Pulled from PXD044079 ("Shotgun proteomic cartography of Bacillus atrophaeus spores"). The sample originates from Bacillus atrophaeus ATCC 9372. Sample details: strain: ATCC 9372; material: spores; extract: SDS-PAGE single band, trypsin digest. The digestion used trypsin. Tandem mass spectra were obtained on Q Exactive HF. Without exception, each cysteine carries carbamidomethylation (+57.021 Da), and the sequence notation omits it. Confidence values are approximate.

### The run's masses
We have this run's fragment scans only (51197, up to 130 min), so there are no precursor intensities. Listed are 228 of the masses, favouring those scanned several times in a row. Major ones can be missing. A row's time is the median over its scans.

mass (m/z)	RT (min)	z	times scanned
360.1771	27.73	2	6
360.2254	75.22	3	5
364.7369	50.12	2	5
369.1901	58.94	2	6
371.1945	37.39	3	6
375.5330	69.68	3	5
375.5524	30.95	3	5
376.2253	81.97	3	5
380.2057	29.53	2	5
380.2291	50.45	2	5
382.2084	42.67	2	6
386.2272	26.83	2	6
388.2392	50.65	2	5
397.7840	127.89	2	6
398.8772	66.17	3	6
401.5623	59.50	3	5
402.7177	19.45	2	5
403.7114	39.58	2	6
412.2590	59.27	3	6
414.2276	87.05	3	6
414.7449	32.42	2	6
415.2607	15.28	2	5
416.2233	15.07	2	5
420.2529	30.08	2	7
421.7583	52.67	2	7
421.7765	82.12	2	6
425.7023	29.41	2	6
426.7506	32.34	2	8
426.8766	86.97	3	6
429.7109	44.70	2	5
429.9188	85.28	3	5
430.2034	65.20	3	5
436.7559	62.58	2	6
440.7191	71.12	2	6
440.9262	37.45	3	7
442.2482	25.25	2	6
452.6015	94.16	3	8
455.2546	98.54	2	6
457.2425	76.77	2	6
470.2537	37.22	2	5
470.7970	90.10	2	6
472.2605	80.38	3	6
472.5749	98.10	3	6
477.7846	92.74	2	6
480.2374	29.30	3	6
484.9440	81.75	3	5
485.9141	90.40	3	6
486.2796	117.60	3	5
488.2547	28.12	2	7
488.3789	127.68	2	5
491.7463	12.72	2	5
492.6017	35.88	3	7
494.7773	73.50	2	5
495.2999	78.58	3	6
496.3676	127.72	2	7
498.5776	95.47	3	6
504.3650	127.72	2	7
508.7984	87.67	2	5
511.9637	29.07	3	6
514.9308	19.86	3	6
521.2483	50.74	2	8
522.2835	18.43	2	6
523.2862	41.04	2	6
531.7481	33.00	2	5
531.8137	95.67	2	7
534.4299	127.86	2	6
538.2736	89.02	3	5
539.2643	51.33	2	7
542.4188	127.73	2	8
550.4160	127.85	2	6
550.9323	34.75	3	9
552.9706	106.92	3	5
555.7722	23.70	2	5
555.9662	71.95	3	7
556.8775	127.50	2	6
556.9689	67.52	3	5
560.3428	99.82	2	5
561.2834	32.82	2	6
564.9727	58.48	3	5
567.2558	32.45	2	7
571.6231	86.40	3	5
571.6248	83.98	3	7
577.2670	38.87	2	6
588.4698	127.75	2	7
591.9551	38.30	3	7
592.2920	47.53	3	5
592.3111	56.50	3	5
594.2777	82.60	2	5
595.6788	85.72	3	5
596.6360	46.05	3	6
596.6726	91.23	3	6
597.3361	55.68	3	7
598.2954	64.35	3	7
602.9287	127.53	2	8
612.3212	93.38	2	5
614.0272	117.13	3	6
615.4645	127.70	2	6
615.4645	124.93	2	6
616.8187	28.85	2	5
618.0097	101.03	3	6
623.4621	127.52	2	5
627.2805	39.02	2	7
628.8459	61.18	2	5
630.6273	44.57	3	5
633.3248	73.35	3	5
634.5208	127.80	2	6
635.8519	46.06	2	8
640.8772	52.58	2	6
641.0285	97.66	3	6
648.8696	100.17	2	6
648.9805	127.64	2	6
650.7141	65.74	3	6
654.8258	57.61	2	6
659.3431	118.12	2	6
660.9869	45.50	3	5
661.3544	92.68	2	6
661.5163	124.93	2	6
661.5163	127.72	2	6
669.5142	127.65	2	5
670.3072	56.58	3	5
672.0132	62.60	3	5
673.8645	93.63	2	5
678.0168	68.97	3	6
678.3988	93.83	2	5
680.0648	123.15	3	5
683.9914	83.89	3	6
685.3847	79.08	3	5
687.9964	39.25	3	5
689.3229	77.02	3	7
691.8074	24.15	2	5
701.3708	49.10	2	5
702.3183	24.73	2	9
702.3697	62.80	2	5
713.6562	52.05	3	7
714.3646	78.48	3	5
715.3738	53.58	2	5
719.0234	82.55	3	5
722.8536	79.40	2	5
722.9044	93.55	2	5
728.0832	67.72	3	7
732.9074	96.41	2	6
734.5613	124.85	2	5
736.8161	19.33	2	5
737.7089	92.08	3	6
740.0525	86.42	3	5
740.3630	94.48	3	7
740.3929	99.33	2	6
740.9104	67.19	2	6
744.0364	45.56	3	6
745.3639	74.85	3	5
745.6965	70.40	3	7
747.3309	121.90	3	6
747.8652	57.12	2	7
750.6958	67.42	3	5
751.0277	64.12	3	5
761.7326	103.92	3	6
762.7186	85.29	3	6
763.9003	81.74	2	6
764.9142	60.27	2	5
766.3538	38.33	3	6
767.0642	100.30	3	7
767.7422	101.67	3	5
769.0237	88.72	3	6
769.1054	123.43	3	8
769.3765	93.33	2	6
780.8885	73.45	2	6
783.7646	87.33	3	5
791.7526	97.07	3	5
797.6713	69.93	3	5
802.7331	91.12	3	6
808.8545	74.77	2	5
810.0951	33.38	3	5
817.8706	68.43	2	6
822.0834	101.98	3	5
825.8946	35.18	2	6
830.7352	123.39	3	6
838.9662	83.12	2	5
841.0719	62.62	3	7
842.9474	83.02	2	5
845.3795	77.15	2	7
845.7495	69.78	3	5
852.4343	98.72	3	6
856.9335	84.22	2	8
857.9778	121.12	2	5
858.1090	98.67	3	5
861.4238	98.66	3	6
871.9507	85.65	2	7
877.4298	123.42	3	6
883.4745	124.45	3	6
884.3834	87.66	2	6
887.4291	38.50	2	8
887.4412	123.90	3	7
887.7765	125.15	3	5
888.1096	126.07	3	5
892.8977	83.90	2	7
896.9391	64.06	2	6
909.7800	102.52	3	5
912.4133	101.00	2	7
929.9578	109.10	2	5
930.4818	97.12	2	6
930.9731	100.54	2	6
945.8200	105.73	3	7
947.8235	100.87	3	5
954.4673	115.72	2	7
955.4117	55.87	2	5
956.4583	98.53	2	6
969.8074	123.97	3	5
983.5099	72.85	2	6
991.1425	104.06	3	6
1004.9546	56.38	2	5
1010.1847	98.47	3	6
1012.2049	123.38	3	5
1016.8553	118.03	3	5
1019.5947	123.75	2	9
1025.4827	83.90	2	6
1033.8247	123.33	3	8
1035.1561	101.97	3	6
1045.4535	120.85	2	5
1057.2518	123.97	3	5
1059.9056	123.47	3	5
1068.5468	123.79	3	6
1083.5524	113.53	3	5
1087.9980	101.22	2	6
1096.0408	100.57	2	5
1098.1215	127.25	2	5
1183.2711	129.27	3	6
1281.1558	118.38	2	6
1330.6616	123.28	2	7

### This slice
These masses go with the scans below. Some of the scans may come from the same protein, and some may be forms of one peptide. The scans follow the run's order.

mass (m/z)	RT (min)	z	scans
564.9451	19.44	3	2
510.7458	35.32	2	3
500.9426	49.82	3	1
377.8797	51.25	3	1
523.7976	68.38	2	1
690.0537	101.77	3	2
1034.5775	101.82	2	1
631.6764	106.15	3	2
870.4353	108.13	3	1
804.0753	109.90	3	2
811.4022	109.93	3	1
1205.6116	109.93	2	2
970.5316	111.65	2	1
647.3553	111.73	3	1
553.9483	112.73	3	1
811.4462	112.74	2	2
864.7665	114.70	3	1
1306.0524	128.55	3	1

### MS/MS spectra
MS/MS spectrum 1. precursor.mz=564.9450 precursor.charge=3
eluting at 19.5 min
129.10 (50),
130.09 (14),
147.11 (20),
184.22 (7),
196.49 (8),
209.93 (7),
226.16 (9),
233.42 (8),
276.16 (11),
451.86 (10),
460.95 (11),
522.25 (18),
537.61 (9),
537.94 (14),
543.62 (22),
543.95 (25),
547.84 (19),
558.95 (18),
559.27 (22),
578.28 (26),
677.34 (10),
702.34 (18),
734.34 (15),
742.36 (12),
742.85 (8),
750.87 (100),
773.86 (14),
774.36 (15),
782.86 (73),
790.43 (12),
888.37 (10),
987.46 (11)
Annotated peaks: 129.10 y_1-H2O | 130.09 y_1-NH3 | 147.11 y_1 | 226.16 b_2 | 276.16 y_2 | 522.25 y_14^3+ | 543.62 p-CH4SO^3+ | 543.95 p-CH4SO^3+ iso1 | 558.95 p-H2O^3+ | 559.27 p-NH3^3+ | 578.28 y_5 | 677.34 y_6 | 702.34 y_13-CH4SO^2+ | 734.34 y_13^2+ | 750.87 y_14-CH4SO^2+ | 773.86 b_14^2+ | 774.36 y_14-NH3^2+ | 782.86 y_14^2+ | 790.43 y_7
Likeliest peptide: KPGM[+15.9949]SRDDLVSTNEK [0.99]

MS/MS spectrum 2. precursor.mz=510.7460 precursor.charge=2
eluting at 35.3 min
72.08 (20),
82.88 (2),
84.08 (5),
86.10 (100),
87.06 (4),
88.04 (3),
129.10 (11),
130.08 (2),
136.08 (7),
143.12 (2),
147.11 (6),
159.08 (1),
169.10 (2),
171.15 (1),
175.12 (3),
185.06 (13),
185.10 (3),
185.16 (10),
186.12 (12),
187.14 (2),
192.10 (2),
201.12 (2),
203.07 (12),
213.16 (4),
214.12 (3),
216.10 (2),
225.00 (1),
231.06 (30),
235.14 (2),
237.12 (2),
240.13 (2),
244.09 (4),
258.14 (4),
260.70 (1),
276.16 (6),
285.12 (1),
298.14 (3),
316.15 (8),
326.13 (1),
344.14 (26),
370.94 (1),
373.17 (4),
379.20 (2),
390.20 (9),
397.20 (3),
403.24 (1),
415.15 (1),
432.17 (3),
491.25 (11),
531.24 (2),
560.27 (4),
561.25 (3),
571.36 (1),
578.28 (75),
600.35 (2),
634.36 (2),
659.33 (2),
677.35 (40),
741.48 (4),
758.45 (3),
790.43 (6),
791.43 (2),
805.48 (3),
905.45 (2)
Compared with scan 1, this peptide measures about 672.34 Da lighter. The peaks in common include that scan's y_1, y_2, y_5, y_6 and y_7.
Annotated peaks: 72.08 imm V | 84.08 imm K-NH3 | 86.10 imm L/I | 87.06 imm N | 88.04 a_1 | 129.10 y_1-H2O | 130.08 y_1-NH3 | 147.11 y_1 | 185.16 internal-LV-CO | 203.07 a_2 | 213.16 internal-LV | 216.10 internal-TN | 231.06 b_2 | 237.12 y_4-H2O^2+ | 244.09 internal-NE | 258.14 y_2-H2O | 276.16 y_2 | 316.15 a_3 | 326.13 b_3-H2O | 344.14 b_3 | 373.17 y_3-NH3 | 390.20 y_3 | 432.17 internal-STNE | 491.25 y_4 | 560.27 y_5-H2O | 561.25 y_5-NH3 | 578.28 y_5 | 659.33 y_6-H2O | 677.35 y_6 | 790.43 y_7
Likeliest peptide: DDLVSTNEK [0.99]

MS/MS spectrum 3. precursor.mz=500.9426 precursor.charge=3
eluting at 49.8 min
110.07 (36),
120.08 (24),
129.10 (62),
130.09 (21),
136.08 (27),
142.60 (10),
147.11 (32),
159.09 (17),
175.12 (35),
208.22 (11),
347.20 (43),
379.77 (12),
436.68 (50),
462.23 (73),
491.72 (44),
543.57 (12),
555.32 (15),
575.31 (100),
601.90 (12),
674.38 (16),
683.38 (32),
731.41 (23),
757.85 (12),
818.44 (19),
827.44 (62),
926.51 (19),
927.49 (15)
Annotated peaks: 175.12 y_1 | 347.20 y_3 | 462.23 y_4 | 555.32 b_5 | 575.31 y_5 | 674.38 y_6 | 683.38 b_6 | 731.41 y_7 | 818.44 y_8 | 827.44 b_8 | 926.51 b_9
Likeliest peptide: ERVIGQSGVLDTAR [0.99]

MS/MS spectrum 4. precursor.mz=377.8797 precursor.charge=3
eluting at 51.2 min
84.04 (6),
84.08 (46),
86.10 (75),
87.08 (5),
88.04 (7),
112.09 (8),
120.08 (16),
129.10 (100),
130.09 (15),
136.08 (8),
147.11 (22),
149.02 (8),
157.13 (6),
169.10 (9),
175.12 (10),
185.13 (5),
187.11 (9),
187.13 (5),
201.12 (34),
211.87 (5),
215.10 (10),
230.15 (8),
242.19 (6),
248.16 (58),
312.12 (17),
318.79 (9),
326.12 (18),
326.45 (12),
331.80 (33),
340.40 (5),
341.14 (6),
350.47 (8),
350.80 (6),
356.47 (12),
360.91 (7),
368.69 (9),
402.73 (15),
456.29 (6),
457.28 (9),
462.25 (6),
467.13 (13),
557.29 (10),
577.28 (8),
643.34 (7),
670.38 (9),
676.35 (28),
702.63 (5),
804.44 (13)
Annotated peaks: 84.08 imm K-NH3 | 86.10 imm L/I | 88.04 imm D | 129.10 y_1-H2O | 130.09 y_1-NH3 | 147.11 y_1 | 187.11 a_2 | 215.10 b_2 | 230.15 y_2-H2O | 248.16 y_2 | 402.73 y_7^2+ | 456.29 b_4 | 462.25 y_4 | 577.28 y_5 | 670.38 b_6 | 676.35 y_6 | 804.44 y_7
Likeliest peptide: VDIKVDVDTK [0.99]

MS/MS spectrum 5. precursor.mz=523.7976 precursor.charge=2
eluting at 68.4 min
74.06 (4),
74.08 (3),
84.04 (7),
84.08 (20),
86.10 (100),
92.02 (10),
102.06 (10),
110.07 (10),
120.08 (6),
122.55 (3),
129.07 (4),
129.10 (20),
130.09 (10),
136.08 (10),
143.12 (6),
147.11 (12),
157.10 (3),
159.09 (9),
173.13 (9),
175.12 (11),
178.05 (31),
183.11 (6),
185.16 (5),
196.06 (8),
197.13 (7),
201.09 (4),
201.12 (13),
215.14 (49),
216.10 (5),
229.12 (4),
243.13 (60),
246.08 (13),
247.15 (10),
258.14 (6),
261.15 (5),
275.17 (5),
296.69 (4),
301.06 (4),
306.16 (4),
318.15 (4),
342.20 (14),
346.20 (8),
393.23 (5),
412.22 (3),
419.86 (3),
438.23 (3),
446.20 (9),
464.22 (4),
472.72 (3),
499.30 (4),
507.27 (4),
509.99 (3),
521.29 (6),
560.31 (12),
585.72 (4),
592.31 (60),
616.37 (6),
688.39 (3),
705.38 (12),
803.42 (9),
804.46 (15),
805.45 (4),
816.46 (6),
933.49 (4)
Annotated peaks: 84.04 imm E-H2O | 84.08 imm K-NH3 | 86.10 imm L/I | 102.06 imm E | 129.10 y_1-H2O | 130.09 y_1-NH3 | 136.08 imm Y | 147.11 y_1 | 201.12 internal-EV-CO | 215.14 a_2 | 229.12 internal-EV | 243.13 b_2 | 258.14 y_2-NH3 | 275.17 y_2 | 318.15 internal-PGY | 342.20 b_3 | 438.23 y_3 | 446.20 internal-PGYQ | 592.31 y_5 | 705.38 y_6 | 804.46 y_7 | 933.49 y_8
Likeliest peptide: LEVLPGYQK [0.99]

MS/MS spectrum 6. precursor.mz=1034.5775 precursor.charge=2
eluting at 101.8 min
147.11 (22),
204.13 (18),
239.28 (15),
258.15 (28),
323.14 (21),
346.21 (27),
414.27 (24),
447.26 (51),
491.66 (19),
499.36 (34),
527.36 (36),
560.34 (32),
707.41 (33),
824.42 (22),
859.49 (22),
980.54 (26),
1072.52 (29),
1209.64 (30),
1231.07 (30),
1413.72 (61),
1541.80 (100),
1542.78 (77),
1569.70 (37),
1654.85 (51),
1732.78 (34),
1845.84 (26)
Annotated peaks: 147.11 y_1 | 258.15 y_2-NH3 | 346.21 y_3 | 414.27 b_4 | 447.26 y_4 | 499.36 a_5 | 527.36 b_5 | 560.34 y_5 | 707.41 y_6 | 859.49 b_9 | 980.54 y_9 | 1209.64 y_12 | 1413.72 y_14 | 1541.80 y_16 | 1654.85 y_17
Likeliest peptide: KVSVIGAGFTGATTAFLTAQK [0.99]

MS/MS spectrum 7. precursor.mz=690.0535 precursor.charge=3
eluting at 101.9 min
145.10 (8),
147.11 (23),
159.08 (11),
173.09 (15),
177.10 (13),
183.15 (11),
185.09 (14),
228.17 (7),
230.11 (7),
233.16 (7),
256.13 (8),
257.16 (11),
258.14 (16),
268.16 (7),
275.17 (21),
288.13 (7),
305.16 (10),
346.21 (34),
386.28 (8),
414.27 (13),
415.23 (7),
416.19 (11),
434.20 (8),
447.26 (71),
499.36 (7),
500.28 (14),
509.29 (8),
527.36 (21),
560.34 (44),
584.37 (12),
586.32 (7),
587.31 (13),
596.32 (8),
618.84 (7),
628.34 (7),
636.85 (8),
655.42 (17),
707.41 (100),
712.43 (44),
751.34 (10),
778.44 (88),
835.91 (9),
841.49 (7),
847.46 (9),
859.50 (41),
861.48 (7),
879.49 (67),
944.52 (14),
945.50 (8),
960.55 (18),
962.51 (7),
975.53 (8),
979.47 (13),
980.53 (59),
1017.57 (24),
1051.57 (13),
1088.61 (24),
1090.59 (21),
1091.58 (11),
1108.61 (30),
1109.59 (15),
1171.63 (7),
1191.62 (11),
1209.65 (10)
The same neutral mass as scan 6, at another charge and at about the same time. Recurring here: that scan's b_9, y_1, y_3, y_4, y_5, y_6, y_9 and y_12.
Annotated peaks: 145.10 internal-AT-CO | 147.11 y_1 | 159.08 internal-TG | 173.09 internal-AT | 228.17 b_2 | 230.11 internal-TGA | 257.16 y_2-H2O | 258.14 y_2-NH3 | 275.17 y_2 | 346.21 y_3 | 386.28 a_4 | 414.27 b_4 | 447.26 y_4 | 499.36 a_5 | 500.28 b_11-H2O^2+ | 509.29 b_11^2+ | 527.36 b_5 | 560.34 y_5 | 584.37 b_6 | 586.32 b_13-H2O^2+ | 596.32 y_12-H2O^2+ | 636.85 b_14-H2O^2+ | 707.41 y_6 | 712.43 b_8 | 778.44 y_7 | 841.49 b_9-H2O | 859.50 b_9 | 861.48 y_8-H2O | 879.49 y_8 | 960.55 b_10 | 980.53 y_9 | 1017.57 b_11 | 1051.57 y_10 | 1088.61 b_12 | 1090.59 y_11-H2O | 1091.58 y_11-NH3 | 1108.61 y_11 | 1209.65 y_12
Likeliest peptide: KVSVIGAGFTGATTAFLTAQK [0.99]

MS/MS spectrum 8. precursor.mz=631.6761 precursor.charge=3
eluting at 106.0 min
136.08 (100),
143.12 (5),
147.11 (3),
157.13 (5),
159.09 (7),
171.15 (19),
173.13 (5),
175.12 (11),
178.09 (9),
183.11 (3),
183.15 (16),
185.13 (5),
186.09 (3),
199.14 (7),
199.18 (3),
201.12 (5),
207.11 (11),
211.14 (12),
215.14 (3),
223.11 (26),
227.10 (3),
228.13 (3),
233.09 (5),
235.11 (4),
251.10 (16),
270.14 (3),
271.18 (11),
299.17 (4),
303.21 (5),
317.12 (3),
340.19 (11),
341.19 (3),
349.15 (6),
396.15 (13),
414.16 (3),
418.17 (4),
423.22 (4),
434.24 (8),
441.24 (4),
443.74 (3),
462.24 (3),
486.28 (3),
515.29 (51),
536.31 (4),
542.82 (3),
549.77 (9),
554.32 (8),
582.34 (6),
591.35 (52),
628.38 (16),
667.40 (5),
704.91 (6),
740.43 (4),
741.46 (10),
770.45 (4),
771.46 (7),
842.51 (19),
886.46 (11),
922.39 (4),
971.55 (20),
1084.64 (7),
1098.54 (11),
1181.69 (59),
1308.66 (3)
Annotated peaks: 136.08 imm Y | 175.12 y_1 | 183.15 internal-IP-CO | 186.09 internal-AGG | 207.11 internal-YA-CO | 211.14 internal-IP | 215.14 internal-TL | 223.11 a_2 | 228.13 internal-GGI | 233.09 b_2-H2O | 235.11 internal-YA | 251.10 b_2 | 299.17 internal-AGGI | 340.19 internal-PLE | 349.15 internal-YAGG | 396.15 b_3-H2O | 414.16 b_3 | 441.24 internal-PLET | 486.28 y_8^2+ | 515.29 y_4 | 542.82 y_9^2+ | 554.32 internal-PLETL | 582.34 y_10-H2O^2+ | 591.35 y_10^2+ | 628.38 y_5 | 667.40 internal-PLETLI | 704.91 y_13^2+ | 740.43 y_14^2+ | 741.46 y_6 | 842.51 y_7 | 971.55 y_8 | 1084.64 y_9 | 1181.69 y_10
Likeliest peptide: YSYAGGIPLETLIPKDR [0.99]

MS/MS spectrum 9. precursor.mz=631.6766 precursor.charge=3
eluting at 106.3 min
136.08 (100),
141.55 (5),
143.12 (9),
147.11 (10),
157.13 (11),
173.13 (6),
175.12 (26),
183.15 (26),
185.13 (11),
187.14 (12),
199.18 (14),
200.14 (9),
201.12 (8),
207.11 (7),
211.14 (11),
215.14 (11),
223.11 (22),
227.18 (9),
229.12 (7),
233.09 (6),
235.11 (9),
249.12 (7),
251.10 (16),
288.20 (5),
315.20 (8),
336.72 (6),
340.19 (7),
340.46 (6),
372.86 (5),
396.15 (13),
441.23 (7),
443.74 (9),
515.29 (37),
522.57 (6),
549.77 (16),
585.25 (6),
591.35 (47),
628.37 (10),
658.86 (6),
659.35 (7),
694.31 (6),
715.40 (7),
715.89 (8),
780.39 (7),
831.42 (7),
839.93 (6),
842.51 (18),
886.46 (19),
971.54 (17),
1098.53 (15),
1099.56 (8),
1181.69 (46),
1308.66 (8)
The same precursor as scan 8 and at about the same time. Recurring here: that scan's b_2, y_1, y_4, y_5, y_7, y_8, y_10 and y_10^2+.
Annotated peaks: 136.08 imm Y | 175.12 y_1 | 183.15 internal-IP-CO | 187.14 internal-TL-CO | 199.18 internal-LI-CO | 207.11 internal-YA-CO | 211.14 internal-IP | 215.14 internal-TL | 223.11 a_2 | 227.18 internal-LI | 233.09 b_2-H2O | 235.11 internal-YA | 251.10 b_2 | 396.15 b_3-H2O | 441.23 internal-PLET | 515.29 y_4 | 591.35 y_10^2+ | 628.37 y_5 | 694.31 b_7-H2O | 842.51 y_7 | 971.54 y_8 | 1181.69 y_10
Likeliest peptide: YSYAGGIPLETLIPKDR [0.90]

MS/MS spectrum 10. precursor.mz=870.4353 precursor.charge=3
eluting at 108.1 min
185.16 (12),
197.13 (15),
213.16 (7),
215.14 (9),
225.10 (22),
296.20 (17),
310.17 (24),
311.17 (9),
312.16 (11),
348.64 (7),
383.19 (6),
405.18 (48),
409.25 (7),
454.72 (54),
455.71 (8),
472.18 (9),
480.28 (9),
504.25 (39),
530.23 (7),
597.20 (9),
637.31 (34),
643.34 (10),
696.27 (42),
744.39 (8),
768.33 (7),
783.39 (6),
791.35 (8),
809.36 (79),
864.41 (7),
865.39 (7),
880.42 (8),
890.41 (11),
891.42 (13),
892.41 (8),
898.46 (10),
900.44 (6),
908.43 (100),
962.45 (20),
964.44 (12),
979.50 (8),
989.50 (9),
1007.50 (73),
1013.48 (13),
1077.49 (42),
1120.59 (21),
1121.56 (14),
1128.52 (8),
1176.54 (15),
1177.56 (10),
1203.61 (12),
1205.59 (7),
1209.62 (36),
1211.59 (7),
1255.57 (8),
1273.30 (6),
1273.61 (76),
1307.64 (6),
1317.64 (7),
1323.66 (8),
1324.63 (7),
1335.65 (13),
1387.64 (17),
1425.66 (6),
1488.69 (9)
Annotated peaks: 185.16 internal-VI-CO | 197.13 internal-PV | 213.16 internal-VI | 215.14 internal-LT | 225.10 b_2 | 310.17 y_2 | 311.17 internal-NPV | 312.16 internal-PVD | 348.64 b_6^2+ | 383.19 internal-PVDA | 405.18 b_7^2+ | 409.25 y_3 | 454.72 b_8^2+ | 472.18 internal-PDCV | 480.28 y_4 | 504.25 b_9^2+ | 530.23 internal-PVDAM[+15.9949] | 597.20 b_5 | 637.31 y_11^2+ | 643.34 y_5 | 696.27 b_6 | 744.39 y_6 | 791.35 b_7-H2O | 809.36 b_7 | 864.41 p-NH3^3+ | 880.42 a_8 | 890.41 b_8-H2O | 891.42 y_7 | 898.46 y_8-CH4SO | 908.43 b_8 | 962.45 y_8 | 979.50 a_9 | 989.50 b_9-H2O | 1007.50 b_9 | 1013.48 y_9-CH4SO | 1077.49 y_9 | 1120.59 b_10 | 1176.54 y_10 | 1203.61 b_11-H2O | 1209.62 y_11-CH4SO | 1273.61 y_11 | 1317.64 b_12-H2O | 1323.66 y_12-CH4SO | 1335.65 b_12 | 1387.64 y_12 | 1488.69 y_13
Likeliest peptide: HSPDCVIVVLTNPVDAM[+15.9949]TYAVYK isolated at M+1 [0.99]

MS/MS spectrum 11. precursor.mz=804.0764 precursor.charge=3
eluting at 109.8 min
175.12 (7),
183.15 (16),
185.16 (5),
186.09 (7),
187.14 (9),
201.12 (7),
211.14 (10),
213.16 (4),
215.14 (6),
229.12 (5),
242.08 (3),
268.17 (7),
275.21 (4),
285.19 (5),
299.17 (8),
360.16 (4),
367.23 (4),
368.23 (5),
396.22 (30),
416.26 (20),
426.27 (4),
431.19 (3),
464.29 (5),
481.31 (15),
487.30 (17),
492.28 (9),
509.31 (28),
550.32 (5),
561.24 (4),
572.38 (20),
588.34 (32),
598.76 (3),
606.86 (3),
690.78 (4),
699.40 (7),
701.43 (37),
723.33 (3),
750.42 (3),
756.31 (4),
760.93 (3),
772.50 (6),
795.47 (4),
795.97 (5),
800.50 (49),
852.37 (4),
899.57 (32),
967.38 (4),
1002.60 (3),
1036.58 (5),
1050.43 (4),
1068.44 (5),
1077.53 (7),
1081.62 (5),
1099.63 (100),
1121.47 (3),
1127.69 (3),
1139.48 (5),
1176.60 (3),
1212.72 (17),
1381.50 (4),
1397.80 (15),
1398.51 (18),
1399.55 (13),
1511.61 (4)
Annotated peaks: 175.12 y_1 | 201.12 b_2 | 416.26 y_4 | 487.30 y_5 | 588.34 y_6 | 701.43 y_7 | 723.33 b_7 | 800.50 y_8 | 852.37 b_8 | 899.57 y_9 | 1050.43 b_10-H2O | 1068.44 b_10 | 1121.47 b_11-H2O | 1139.48 b_11
Likeliest peptide: VTGTSNYEDTAGSDIVVITAGIAR [0.99]

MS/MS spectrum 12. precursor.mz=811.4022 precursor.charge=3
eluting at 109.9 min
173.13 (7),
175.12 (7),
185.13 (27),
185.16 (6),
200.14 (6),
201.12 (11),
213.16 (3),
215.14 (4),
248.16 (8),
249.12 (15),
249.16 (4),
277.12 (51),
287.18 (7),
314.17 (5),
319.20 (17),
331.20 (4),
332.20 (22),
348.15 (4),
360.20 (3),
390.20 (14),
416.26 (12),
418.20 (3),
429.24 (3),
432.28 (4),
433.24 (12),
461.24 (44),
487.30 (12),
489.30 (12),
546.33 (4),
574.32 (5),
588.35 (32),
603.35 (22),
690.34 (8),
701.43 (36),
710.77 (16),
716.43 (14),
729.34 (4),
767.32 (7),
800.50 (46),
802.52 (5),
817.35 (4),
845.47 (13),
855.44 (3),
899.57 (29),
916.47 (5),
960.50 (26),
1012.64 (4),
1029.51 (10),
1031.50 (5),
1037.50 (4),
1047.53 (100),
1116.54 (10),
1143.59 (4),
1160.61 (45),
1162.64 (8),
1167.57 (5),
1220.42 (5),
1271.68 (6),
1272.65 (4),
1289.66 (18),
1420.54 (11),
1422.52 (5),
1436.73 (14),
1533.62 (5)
Annotated peaks: 173.13 a_2 | 175.12 y_1 | 201.12 b_2 | 416.26 y_4 | 487.30 y_5 | 588.35 y_6 | 701.43 y_7 | 800.50 y_8 | 855.44 y_17^2+ | 899.57 y_9 | 1012.64 y_10 | 1037.50 y_20^2+ | 1116.54 y_22^2+ | 1420.54 b_14 | 1533.62 b_15
Likeliest peptide: VTGTSNYEDTAGSDIVVITAGIAR + a sodium ion in place of a proton (+21.982 Da) (site open) [0.40]; anything else [0.60]

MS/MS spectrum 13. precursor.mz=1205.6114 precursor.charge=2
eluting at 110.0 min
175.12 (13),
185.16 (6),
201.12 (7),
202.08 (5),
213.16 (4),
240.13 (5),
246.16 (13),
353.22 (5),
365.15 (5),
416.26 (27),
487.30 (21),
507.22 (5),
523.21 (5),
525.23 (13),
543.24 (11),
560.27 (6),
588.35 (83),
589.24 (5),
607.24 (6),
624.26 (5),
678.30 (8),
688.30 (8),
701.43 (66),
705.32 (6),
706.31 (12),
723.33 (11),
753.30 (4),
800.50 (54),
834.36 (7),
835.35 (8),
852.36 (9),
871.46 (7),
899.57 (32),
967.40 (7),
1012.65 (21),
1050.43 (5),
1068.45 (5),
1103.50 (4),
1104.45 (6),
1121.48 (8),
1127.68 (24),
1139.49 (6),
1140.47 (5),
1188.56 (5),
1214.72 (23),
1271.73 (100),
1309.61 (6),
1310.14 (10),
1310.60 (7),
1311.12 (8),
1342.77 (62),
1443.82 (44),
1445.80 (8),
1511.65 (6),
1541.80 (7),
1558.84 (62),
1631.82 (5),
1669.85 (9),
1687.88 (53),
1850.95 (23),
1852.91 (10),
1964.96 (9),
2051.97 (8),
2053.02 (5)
The same neutral mass as scan 11, at another charge and at about the same time. The peaks in common include scan 11's b_11, y_1, y_4, y_5, y_6, y_7, y_8 and y_9.
Annotated peaks: 175.12 y_1 | 185.16 internal-IV-CO | 201.12 b_2 | 202.08 internal-SN | 213.16 internal-IV | 240.13 b_3-H2O | 246.16 y_2 | 365.15 internal-SNY | 416.26 y_4 | 487.30 y_5 | 543.24 b_6-NH3 | 560.27 b_6 | 588.35 y_6 | 701.43 y_7 | 705.32 b_7-H2O | 706.31 b_7-NH3 | 723.33 b_7 | 800.50 y_8 | 834.36 b_8-H2O | 835.35 b_8-NH3 | 852.36 b_8 | 899.57 y_9 | 967.40 b_9 | 1012.65 y_10 | 1050.43 b_10-H2O | 1068.45 b_10 | 1121.48 b_11-H2O | 1127.68 y_11 | 1139.49 b_11 | 1214.72 y_12 | 1271.73 y_13 | 1342.77 y_14 | 1443.82 y_15 | 1511.65 b_15 | 1541.80 y_16-NH3 | 1558.84 y_16 | 1687.88 y_17 | 1850.95 y_18 | 2051.97 b_21
Likeliest peptide: VTGTSNYEDTAGSDIVVITAGIAR [0.99]

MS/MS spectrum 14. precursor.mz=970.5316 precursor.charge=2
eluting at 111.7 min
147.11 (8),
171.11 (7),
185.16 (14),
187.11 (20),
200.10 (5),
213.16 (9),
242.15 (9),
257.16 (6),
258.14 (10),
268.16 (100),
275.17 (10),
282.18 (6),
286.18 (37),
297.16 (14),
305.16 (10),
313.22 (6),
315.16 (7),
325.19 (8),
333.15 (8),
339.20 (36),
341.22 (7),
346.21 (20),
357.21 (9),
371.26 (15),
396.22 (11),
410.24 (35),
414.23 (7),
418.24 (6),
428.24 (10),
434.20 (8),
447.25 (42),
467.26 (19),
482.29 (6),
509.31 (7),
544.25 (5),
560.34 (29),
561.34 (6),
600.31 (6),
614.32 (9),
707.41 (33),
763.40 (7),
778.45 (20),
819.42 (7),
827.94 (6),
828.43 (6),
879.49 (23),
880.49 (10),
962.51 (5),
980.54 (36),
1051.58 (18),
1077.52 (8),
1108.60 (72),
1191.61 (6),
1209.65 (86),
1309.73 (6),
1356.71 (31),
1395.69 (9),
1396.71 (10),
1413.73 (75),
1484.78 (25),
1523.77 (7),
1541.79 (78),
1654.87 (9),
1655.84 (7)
Relative to scan 7, the neutral mass is about 128.09 Da lighter. Recurring here: scan 7's y_5, y_6, y_7, y_8, y_9, y_10, y_11 and y_12. Shifted by that mass: scan 7's b_4 to 286.18 (b_3 here).
Annotated peaks: 147.11 y_1 | 171.11 internal-IG | 185.16 internal-VI-CO | 187.11 b_2 | 200.10 internal-AQ | 213.16 internal-VI | 242.15 internal-IGA | 257.16 y_2-H2O | 258.14 y_2-NH3 | 268.16 b_3-H2O | 275.17 y_2 | 286.18 b_3 | 333.15 internal-GAGF | 341.22 internal-VIGA | 346.21 y_3 | 357.21 internal-SVIG | 414.23 internal-LTAQ | 447.25 y_4 | 509.31 b_6-H2O | 560.34 y_5 | 707.41 y_6 | 778.45 y_7 | 819.42 y_17-NH3^2+ | 827.94 y_17^2+ | 879.49 y_8 | 980.54 y_9 | 1051.58 y_10 | 1108.60 y_11 | 1209.65 y_12 | 1356.71 y_13 | 1396.71 y_14-NH3 | 1413.73 y_14 | 1484.78 y_15 | 1541.79 y_16 | 1654.87 y_17
Likeliest peptide: VSVIGAGFTGATTAFLTAQK [0.99]

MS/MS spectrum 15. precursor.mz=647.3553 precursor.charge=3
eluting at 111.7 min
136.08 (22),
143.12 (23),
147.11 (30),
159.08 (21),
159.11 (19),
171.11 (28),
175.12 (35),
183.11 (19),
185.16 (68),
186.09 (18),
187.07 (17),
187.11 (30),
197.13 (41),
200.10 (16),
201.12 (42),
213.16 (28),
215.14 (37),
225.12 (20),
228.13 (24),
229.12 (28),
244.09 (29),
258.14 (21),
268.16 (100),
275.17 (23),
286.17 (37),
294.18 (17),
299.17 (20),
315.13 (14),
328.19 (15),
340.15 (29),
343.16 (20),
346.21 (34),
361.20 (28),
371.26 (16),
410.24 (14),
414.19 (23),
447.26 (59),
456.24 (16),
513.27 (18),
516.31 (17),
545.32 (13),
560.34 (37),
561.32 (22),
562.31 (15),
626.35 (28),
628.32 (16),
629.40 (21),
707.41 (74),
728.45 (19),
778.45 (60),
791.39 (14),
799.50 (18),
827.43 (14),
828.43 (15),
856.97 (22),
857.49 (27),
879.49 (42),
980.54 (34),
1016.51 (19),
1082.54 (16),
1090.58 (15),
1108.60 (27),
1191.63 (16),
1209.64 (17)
The same neutral mass as scan 14, at another charge and at about the same time. The peaks in common include that scan's y_4, y_5, y_6, y_7, y_8, y_9, y_11 and y_12.
Annotated peaks: 147.11 y_1 | 159.11 a_2 | 186.09 internal-GAG | 187.11 b_2 | 258.14 y_2-NH3 | 268.16 b_3-H2O | 275.17 y_2 | 286.17 b_3 | 299.17 internal-IGAG | 346.21 y_3 | 447.26 y_4 | 560.34 y_5 | 707.41 y_6 | 778.45 y_7 | 879.49 y_8 | 980.54 y_9 | 1090.58 y_11-H2O | 1108.60 y_11 | 1191.63 y_12-H2O | 1209.64 y_12
Likeliest peptide: VSVIGAGFTGATTAFLTAQK [0.99]
Probable co-eluting peptide: EVEEALRESVAVIVQAAK, charge 3, m/z 647.69; its peaks: 229.12 b_2 | 516.31 y_5 | 629.40 y_6 | 799.50 y_8 | 827.43 b_7

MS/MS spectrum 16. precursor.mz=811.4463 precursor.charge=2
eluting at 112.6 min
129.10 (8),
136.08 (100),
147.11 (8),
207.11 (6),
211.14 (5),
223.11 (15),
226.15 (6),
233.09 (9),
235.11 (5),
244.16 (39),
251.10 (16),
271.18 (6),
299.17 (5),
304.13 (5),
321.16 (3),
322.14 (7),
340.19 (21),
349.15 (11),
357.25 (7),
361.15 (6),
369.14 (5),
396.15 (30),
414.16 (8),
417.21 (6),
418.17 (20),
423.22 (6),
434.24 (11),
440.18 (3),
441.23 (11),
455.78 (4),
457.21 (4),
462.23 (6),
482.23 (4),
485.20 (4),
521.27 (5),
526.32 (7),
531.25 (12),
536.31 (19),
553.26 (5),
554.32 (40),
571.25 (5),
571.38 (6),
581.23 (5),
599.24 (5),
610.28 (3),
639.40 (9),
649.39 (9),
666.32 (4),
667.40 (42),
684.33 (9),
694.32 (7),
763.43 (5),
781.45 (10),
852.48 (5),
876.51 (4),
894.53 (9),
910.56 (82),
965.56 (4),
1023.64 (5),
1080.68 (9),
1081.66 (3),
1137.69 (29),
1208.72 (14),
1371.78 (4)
Relative to scan 8, this peptide measures about 271.13 Da lighter. Shared peaks include scan 8's b_2 and b_3. Moved by the same mass, divided by the ion's charge: scan 8's y_4 to 244.16 (y_2 here), y_5 to 357.25 (y_3 here), y_7 to 571.38 (y_5 here), y_10 to 910.56 (y_8 here), y_10^2+ to 455.78 (y_8^2+ here).
Annotated peaks: 129.10 y_1-H2O | 136.08 imm Y | 147.11 y_1 | 207.11 internal-YA-CO | 211.14 internal-IP | 223.11 a_2 | 226.15 y_2-H2O | 233.09 b_2-H2O | 235.11 internal-YA | 244.16 y_2 | 251.10 b_2 | 299.17 internal-AGGI | 304.13 internal-SYA-H2O | 322.14 internal-SYA | 340.19 internal-PLE | 349.15 internal-YAGG | 357.25 y_3 | 396.15 b_3-H2O | 414.16 b_3 | 441.23 internal-PLET | 455.78 y_8^2+ | 457.21 a_4 | 485.20 b_4 | 554.32 internal-PLETL | 571.25 a_6 | 571.38 y_5 | 581.23 b_6-H2O | 599.24 b_6 | 667.40 internal-PLETLI | 694.32 b_7-H2O | 910.56 y_8 | 1023.64 y_9 | 1137.69 y_11 | 1208.72 y_12 | 1371.78 y_13
Likeliest peptide: YSYAGGIPLETLIPK [0.99]

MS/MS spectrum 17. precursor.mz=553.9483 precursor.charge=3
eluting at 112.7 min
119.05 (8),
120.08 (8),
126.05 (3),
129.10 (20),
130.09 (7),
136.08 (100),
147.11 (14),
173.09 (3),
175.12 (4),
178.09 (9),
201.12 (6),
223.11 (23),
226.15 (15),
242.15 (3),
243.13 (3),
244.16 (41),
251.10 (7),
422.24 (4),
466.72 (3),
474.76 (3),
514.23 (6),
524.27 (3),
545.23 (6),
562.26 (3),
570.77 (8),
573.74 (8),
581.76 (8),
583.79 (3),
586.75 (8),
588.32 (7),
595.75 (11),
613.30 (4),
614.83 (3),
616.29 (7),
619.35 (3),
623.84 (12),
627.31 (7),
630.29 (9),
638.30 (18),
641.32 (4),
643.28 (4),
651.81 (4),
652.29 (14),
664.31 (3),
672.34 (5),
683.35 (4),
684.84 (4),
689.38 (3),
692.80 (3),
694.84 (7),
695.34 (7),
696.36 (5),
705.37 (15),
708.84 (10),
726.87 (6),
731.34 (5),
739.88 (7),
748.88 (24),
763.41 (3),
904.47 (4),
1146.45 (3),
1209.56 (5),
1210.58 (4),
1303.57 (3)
Compared with scan 16, the neutral mass is about 37.95 Da heavier. Shared peaks include scan 16's b_2, y_1 and y_2. Moved by the same mass, divided by the ion's charge: scan 16's y_8^2+ to 474.76.
Annotated peaks: 129.10 y_1-H2O | 130.09 y_1-NH3 | 136.08 imm Y | 147.11 y_1 | 223.11 a_2 | 226.15 y_2-H2O | 244.16 y_2 | 251.10 b_2 | 474.76 y_8^2+ | 588.32 y_11^2+ | 614.83 y_12-H2O^2+ | 623.84 y_12^2+ | 696.36 y_13-H2O^2+ | 705.37 y_13^2+ | 739.88 y_14-H2O^2+ | 748.88 y_14^2+
Likeliest peptide: YSYAGGIPLETLIPK + a calcium ion in place of two protons (+37.947 Da) (site open) [0.90]

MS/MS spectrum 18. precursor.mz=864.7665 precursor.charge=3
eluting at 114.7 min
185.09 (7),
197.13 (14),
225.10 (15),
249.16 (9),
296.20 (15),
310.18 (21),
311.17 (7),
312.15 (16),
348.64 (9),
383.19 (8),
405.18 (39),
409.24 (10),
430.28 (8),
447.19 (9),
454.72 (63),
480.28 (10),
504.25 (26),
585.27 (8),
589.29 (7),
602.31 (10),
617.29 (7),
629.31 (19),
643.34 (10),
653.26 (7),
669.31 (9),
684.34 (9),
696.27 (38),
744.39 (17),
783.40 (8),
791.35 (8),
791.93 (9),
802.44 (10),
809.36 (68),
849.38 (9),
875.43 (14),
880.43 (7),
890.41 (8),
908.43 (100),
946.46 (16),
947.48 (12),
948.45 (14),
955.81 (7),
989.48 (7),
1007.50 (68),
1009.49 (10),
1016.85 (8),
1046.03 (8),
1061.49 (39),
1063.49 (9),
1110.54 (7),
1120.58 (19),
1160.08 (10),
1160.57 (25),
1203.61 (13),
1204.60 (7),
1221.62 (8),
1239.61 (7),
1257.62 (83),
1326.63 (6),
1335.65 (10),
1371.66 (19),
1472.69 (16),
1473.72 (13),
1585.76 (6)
Annotated peaks: 185.09 internal-SP | 197.13 internal-PV | 225.10 b_2 | 310.18 y_2 | 311.17 internal-NPV | 312.15 internal-PVD | 348.64 b_6^2+ | 383.19 internal-PVDA | 405.18 b_7^2+ | 409.24 y_3 | 454.72 b_8^2+ | 480.28 y_4 | 504.25 b_9^2+ | 585.27 internal-PDCVI | 602.31 b_11-H2O^2+ | 629.31 y_11^2+ | 643.34 y_5 | 684.34 internal-PDCVIV | 696.27 b_6 | 744.39 y_6 | 791.35 b_7-H2O | 809.36 b_7 | 875.43 y_7 | 880.43 a_8 | 890.41 b_8-H2O | 908.43 b_8 | 946.46 y_8 | 989.48 b_9-H2O | 1007.50 b_9 | 1061.49 y_9 | 1120.58 b_10 | 1160.57 y_10 | 1203.61 b_11-H2O | 1221.62 b_11 | 1239.61 y_11-H2O | 1257.62 y_11 | 1335.65 b_12 | 1371.66 y_12
Likeliest peptide: HSPDCVIVVLTNPVDAMTYAVYK [0.99]

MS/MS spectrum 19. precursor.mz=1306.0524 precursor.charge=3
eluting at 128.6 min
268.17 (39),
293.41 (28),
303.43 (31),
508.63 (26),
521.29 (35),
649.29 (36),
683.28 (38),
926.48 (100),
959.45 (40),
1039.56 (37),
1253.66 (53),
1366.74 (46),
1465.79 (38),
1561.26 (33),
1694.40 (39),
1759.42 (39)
Annotated peaks: 268.17 b_3-H2O | 926.48 y_8 | 1039.56 y_9 | 1253.66 y_11 | 1366.74 y_12 | 1465.79 y_13 | 1694.40 y_32^2+
Likeliest peptide: VSVIGAGFTGATTAFLTAQKELADVVLVDIPQLENPTK isolated at M+2 [0.60]; anything else [0.40]

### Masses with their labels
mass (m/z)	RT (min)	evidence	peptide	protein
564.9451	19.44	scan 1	KPGM[+15.9949]SRDDLVSTNEK	mdh
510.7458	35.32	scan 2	DDLVSTNEK	mdh
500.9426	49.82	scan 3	ERVIGQSGVLDTAR	mdh
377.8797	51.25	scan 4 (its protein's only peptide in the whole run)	VDIKVDVDTK	DUF4025 domain-containing protein (A0ABM5LVB2) (rests on one peptide)
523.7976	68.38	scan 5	LEVLPGYQK	Uncharacterized N-acetyltransferase BATR1942_05340 (A0ABM5LVW8)
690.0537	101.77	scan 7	KVSVIGAGFTGATTAFLTAQK	mdh
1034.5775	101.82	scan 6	KVSVIGAGFTGATTAFLTAQK	mdh
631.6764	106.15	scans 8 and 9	YSYAGGIPLETLIPKDR	mdh
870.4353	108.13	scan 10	HSPDCVIVVLTNPVDAM[+15.9949]TYAVYK isolated at M+1	mdh
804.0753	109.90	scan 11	VTGTSNYEDTAGSDIVVITAGIAR	mdh
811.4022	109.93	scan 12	VTGTSNYEDTAGSDIVVITAGIAR + a sodium ion in place of a proton (+21.982 Da) (site open) (only a guess)	mdh, if the peptide is right
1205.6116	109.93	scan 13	VTGTSNYEDTAGSDIVVITAGIAR	mdh
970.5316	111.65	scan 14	VSVIGAGFTGATTAFLTAQK	mdh
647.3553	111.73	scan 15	VSVIGAGFTGATTAFLTAQK	mdh
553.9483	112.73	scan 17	YSYAGGIPLETLIPK plus a calcium ion in place of two protons (+37.947 Da), site not determined	mdh
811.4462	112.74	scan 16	YSYAGGIPLETLIPK	mdh
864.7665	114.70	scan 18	HSPDCVIVVLTNPVDAMTYAVYK	mdh
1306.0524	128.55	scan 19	VSVIGAGFTGATTAFLTAQKELADVVLVDIPQLENPTK isolated at M+2 (uncertain)	mdh, if the peptide is right

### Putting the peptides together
- Scans 1, 2, 3, 6, 7, 8, 9, 10, 11, 13, 14, 15, 16, 17 and 18: 9 peptides of Malate dehydrogenase (mdh, A0ABM5M028). These scans cover residues 7-27, 64-102, 114-136, 143-156 and 190-206 of its 312 residues. Scans 12 and 19 may belong here too.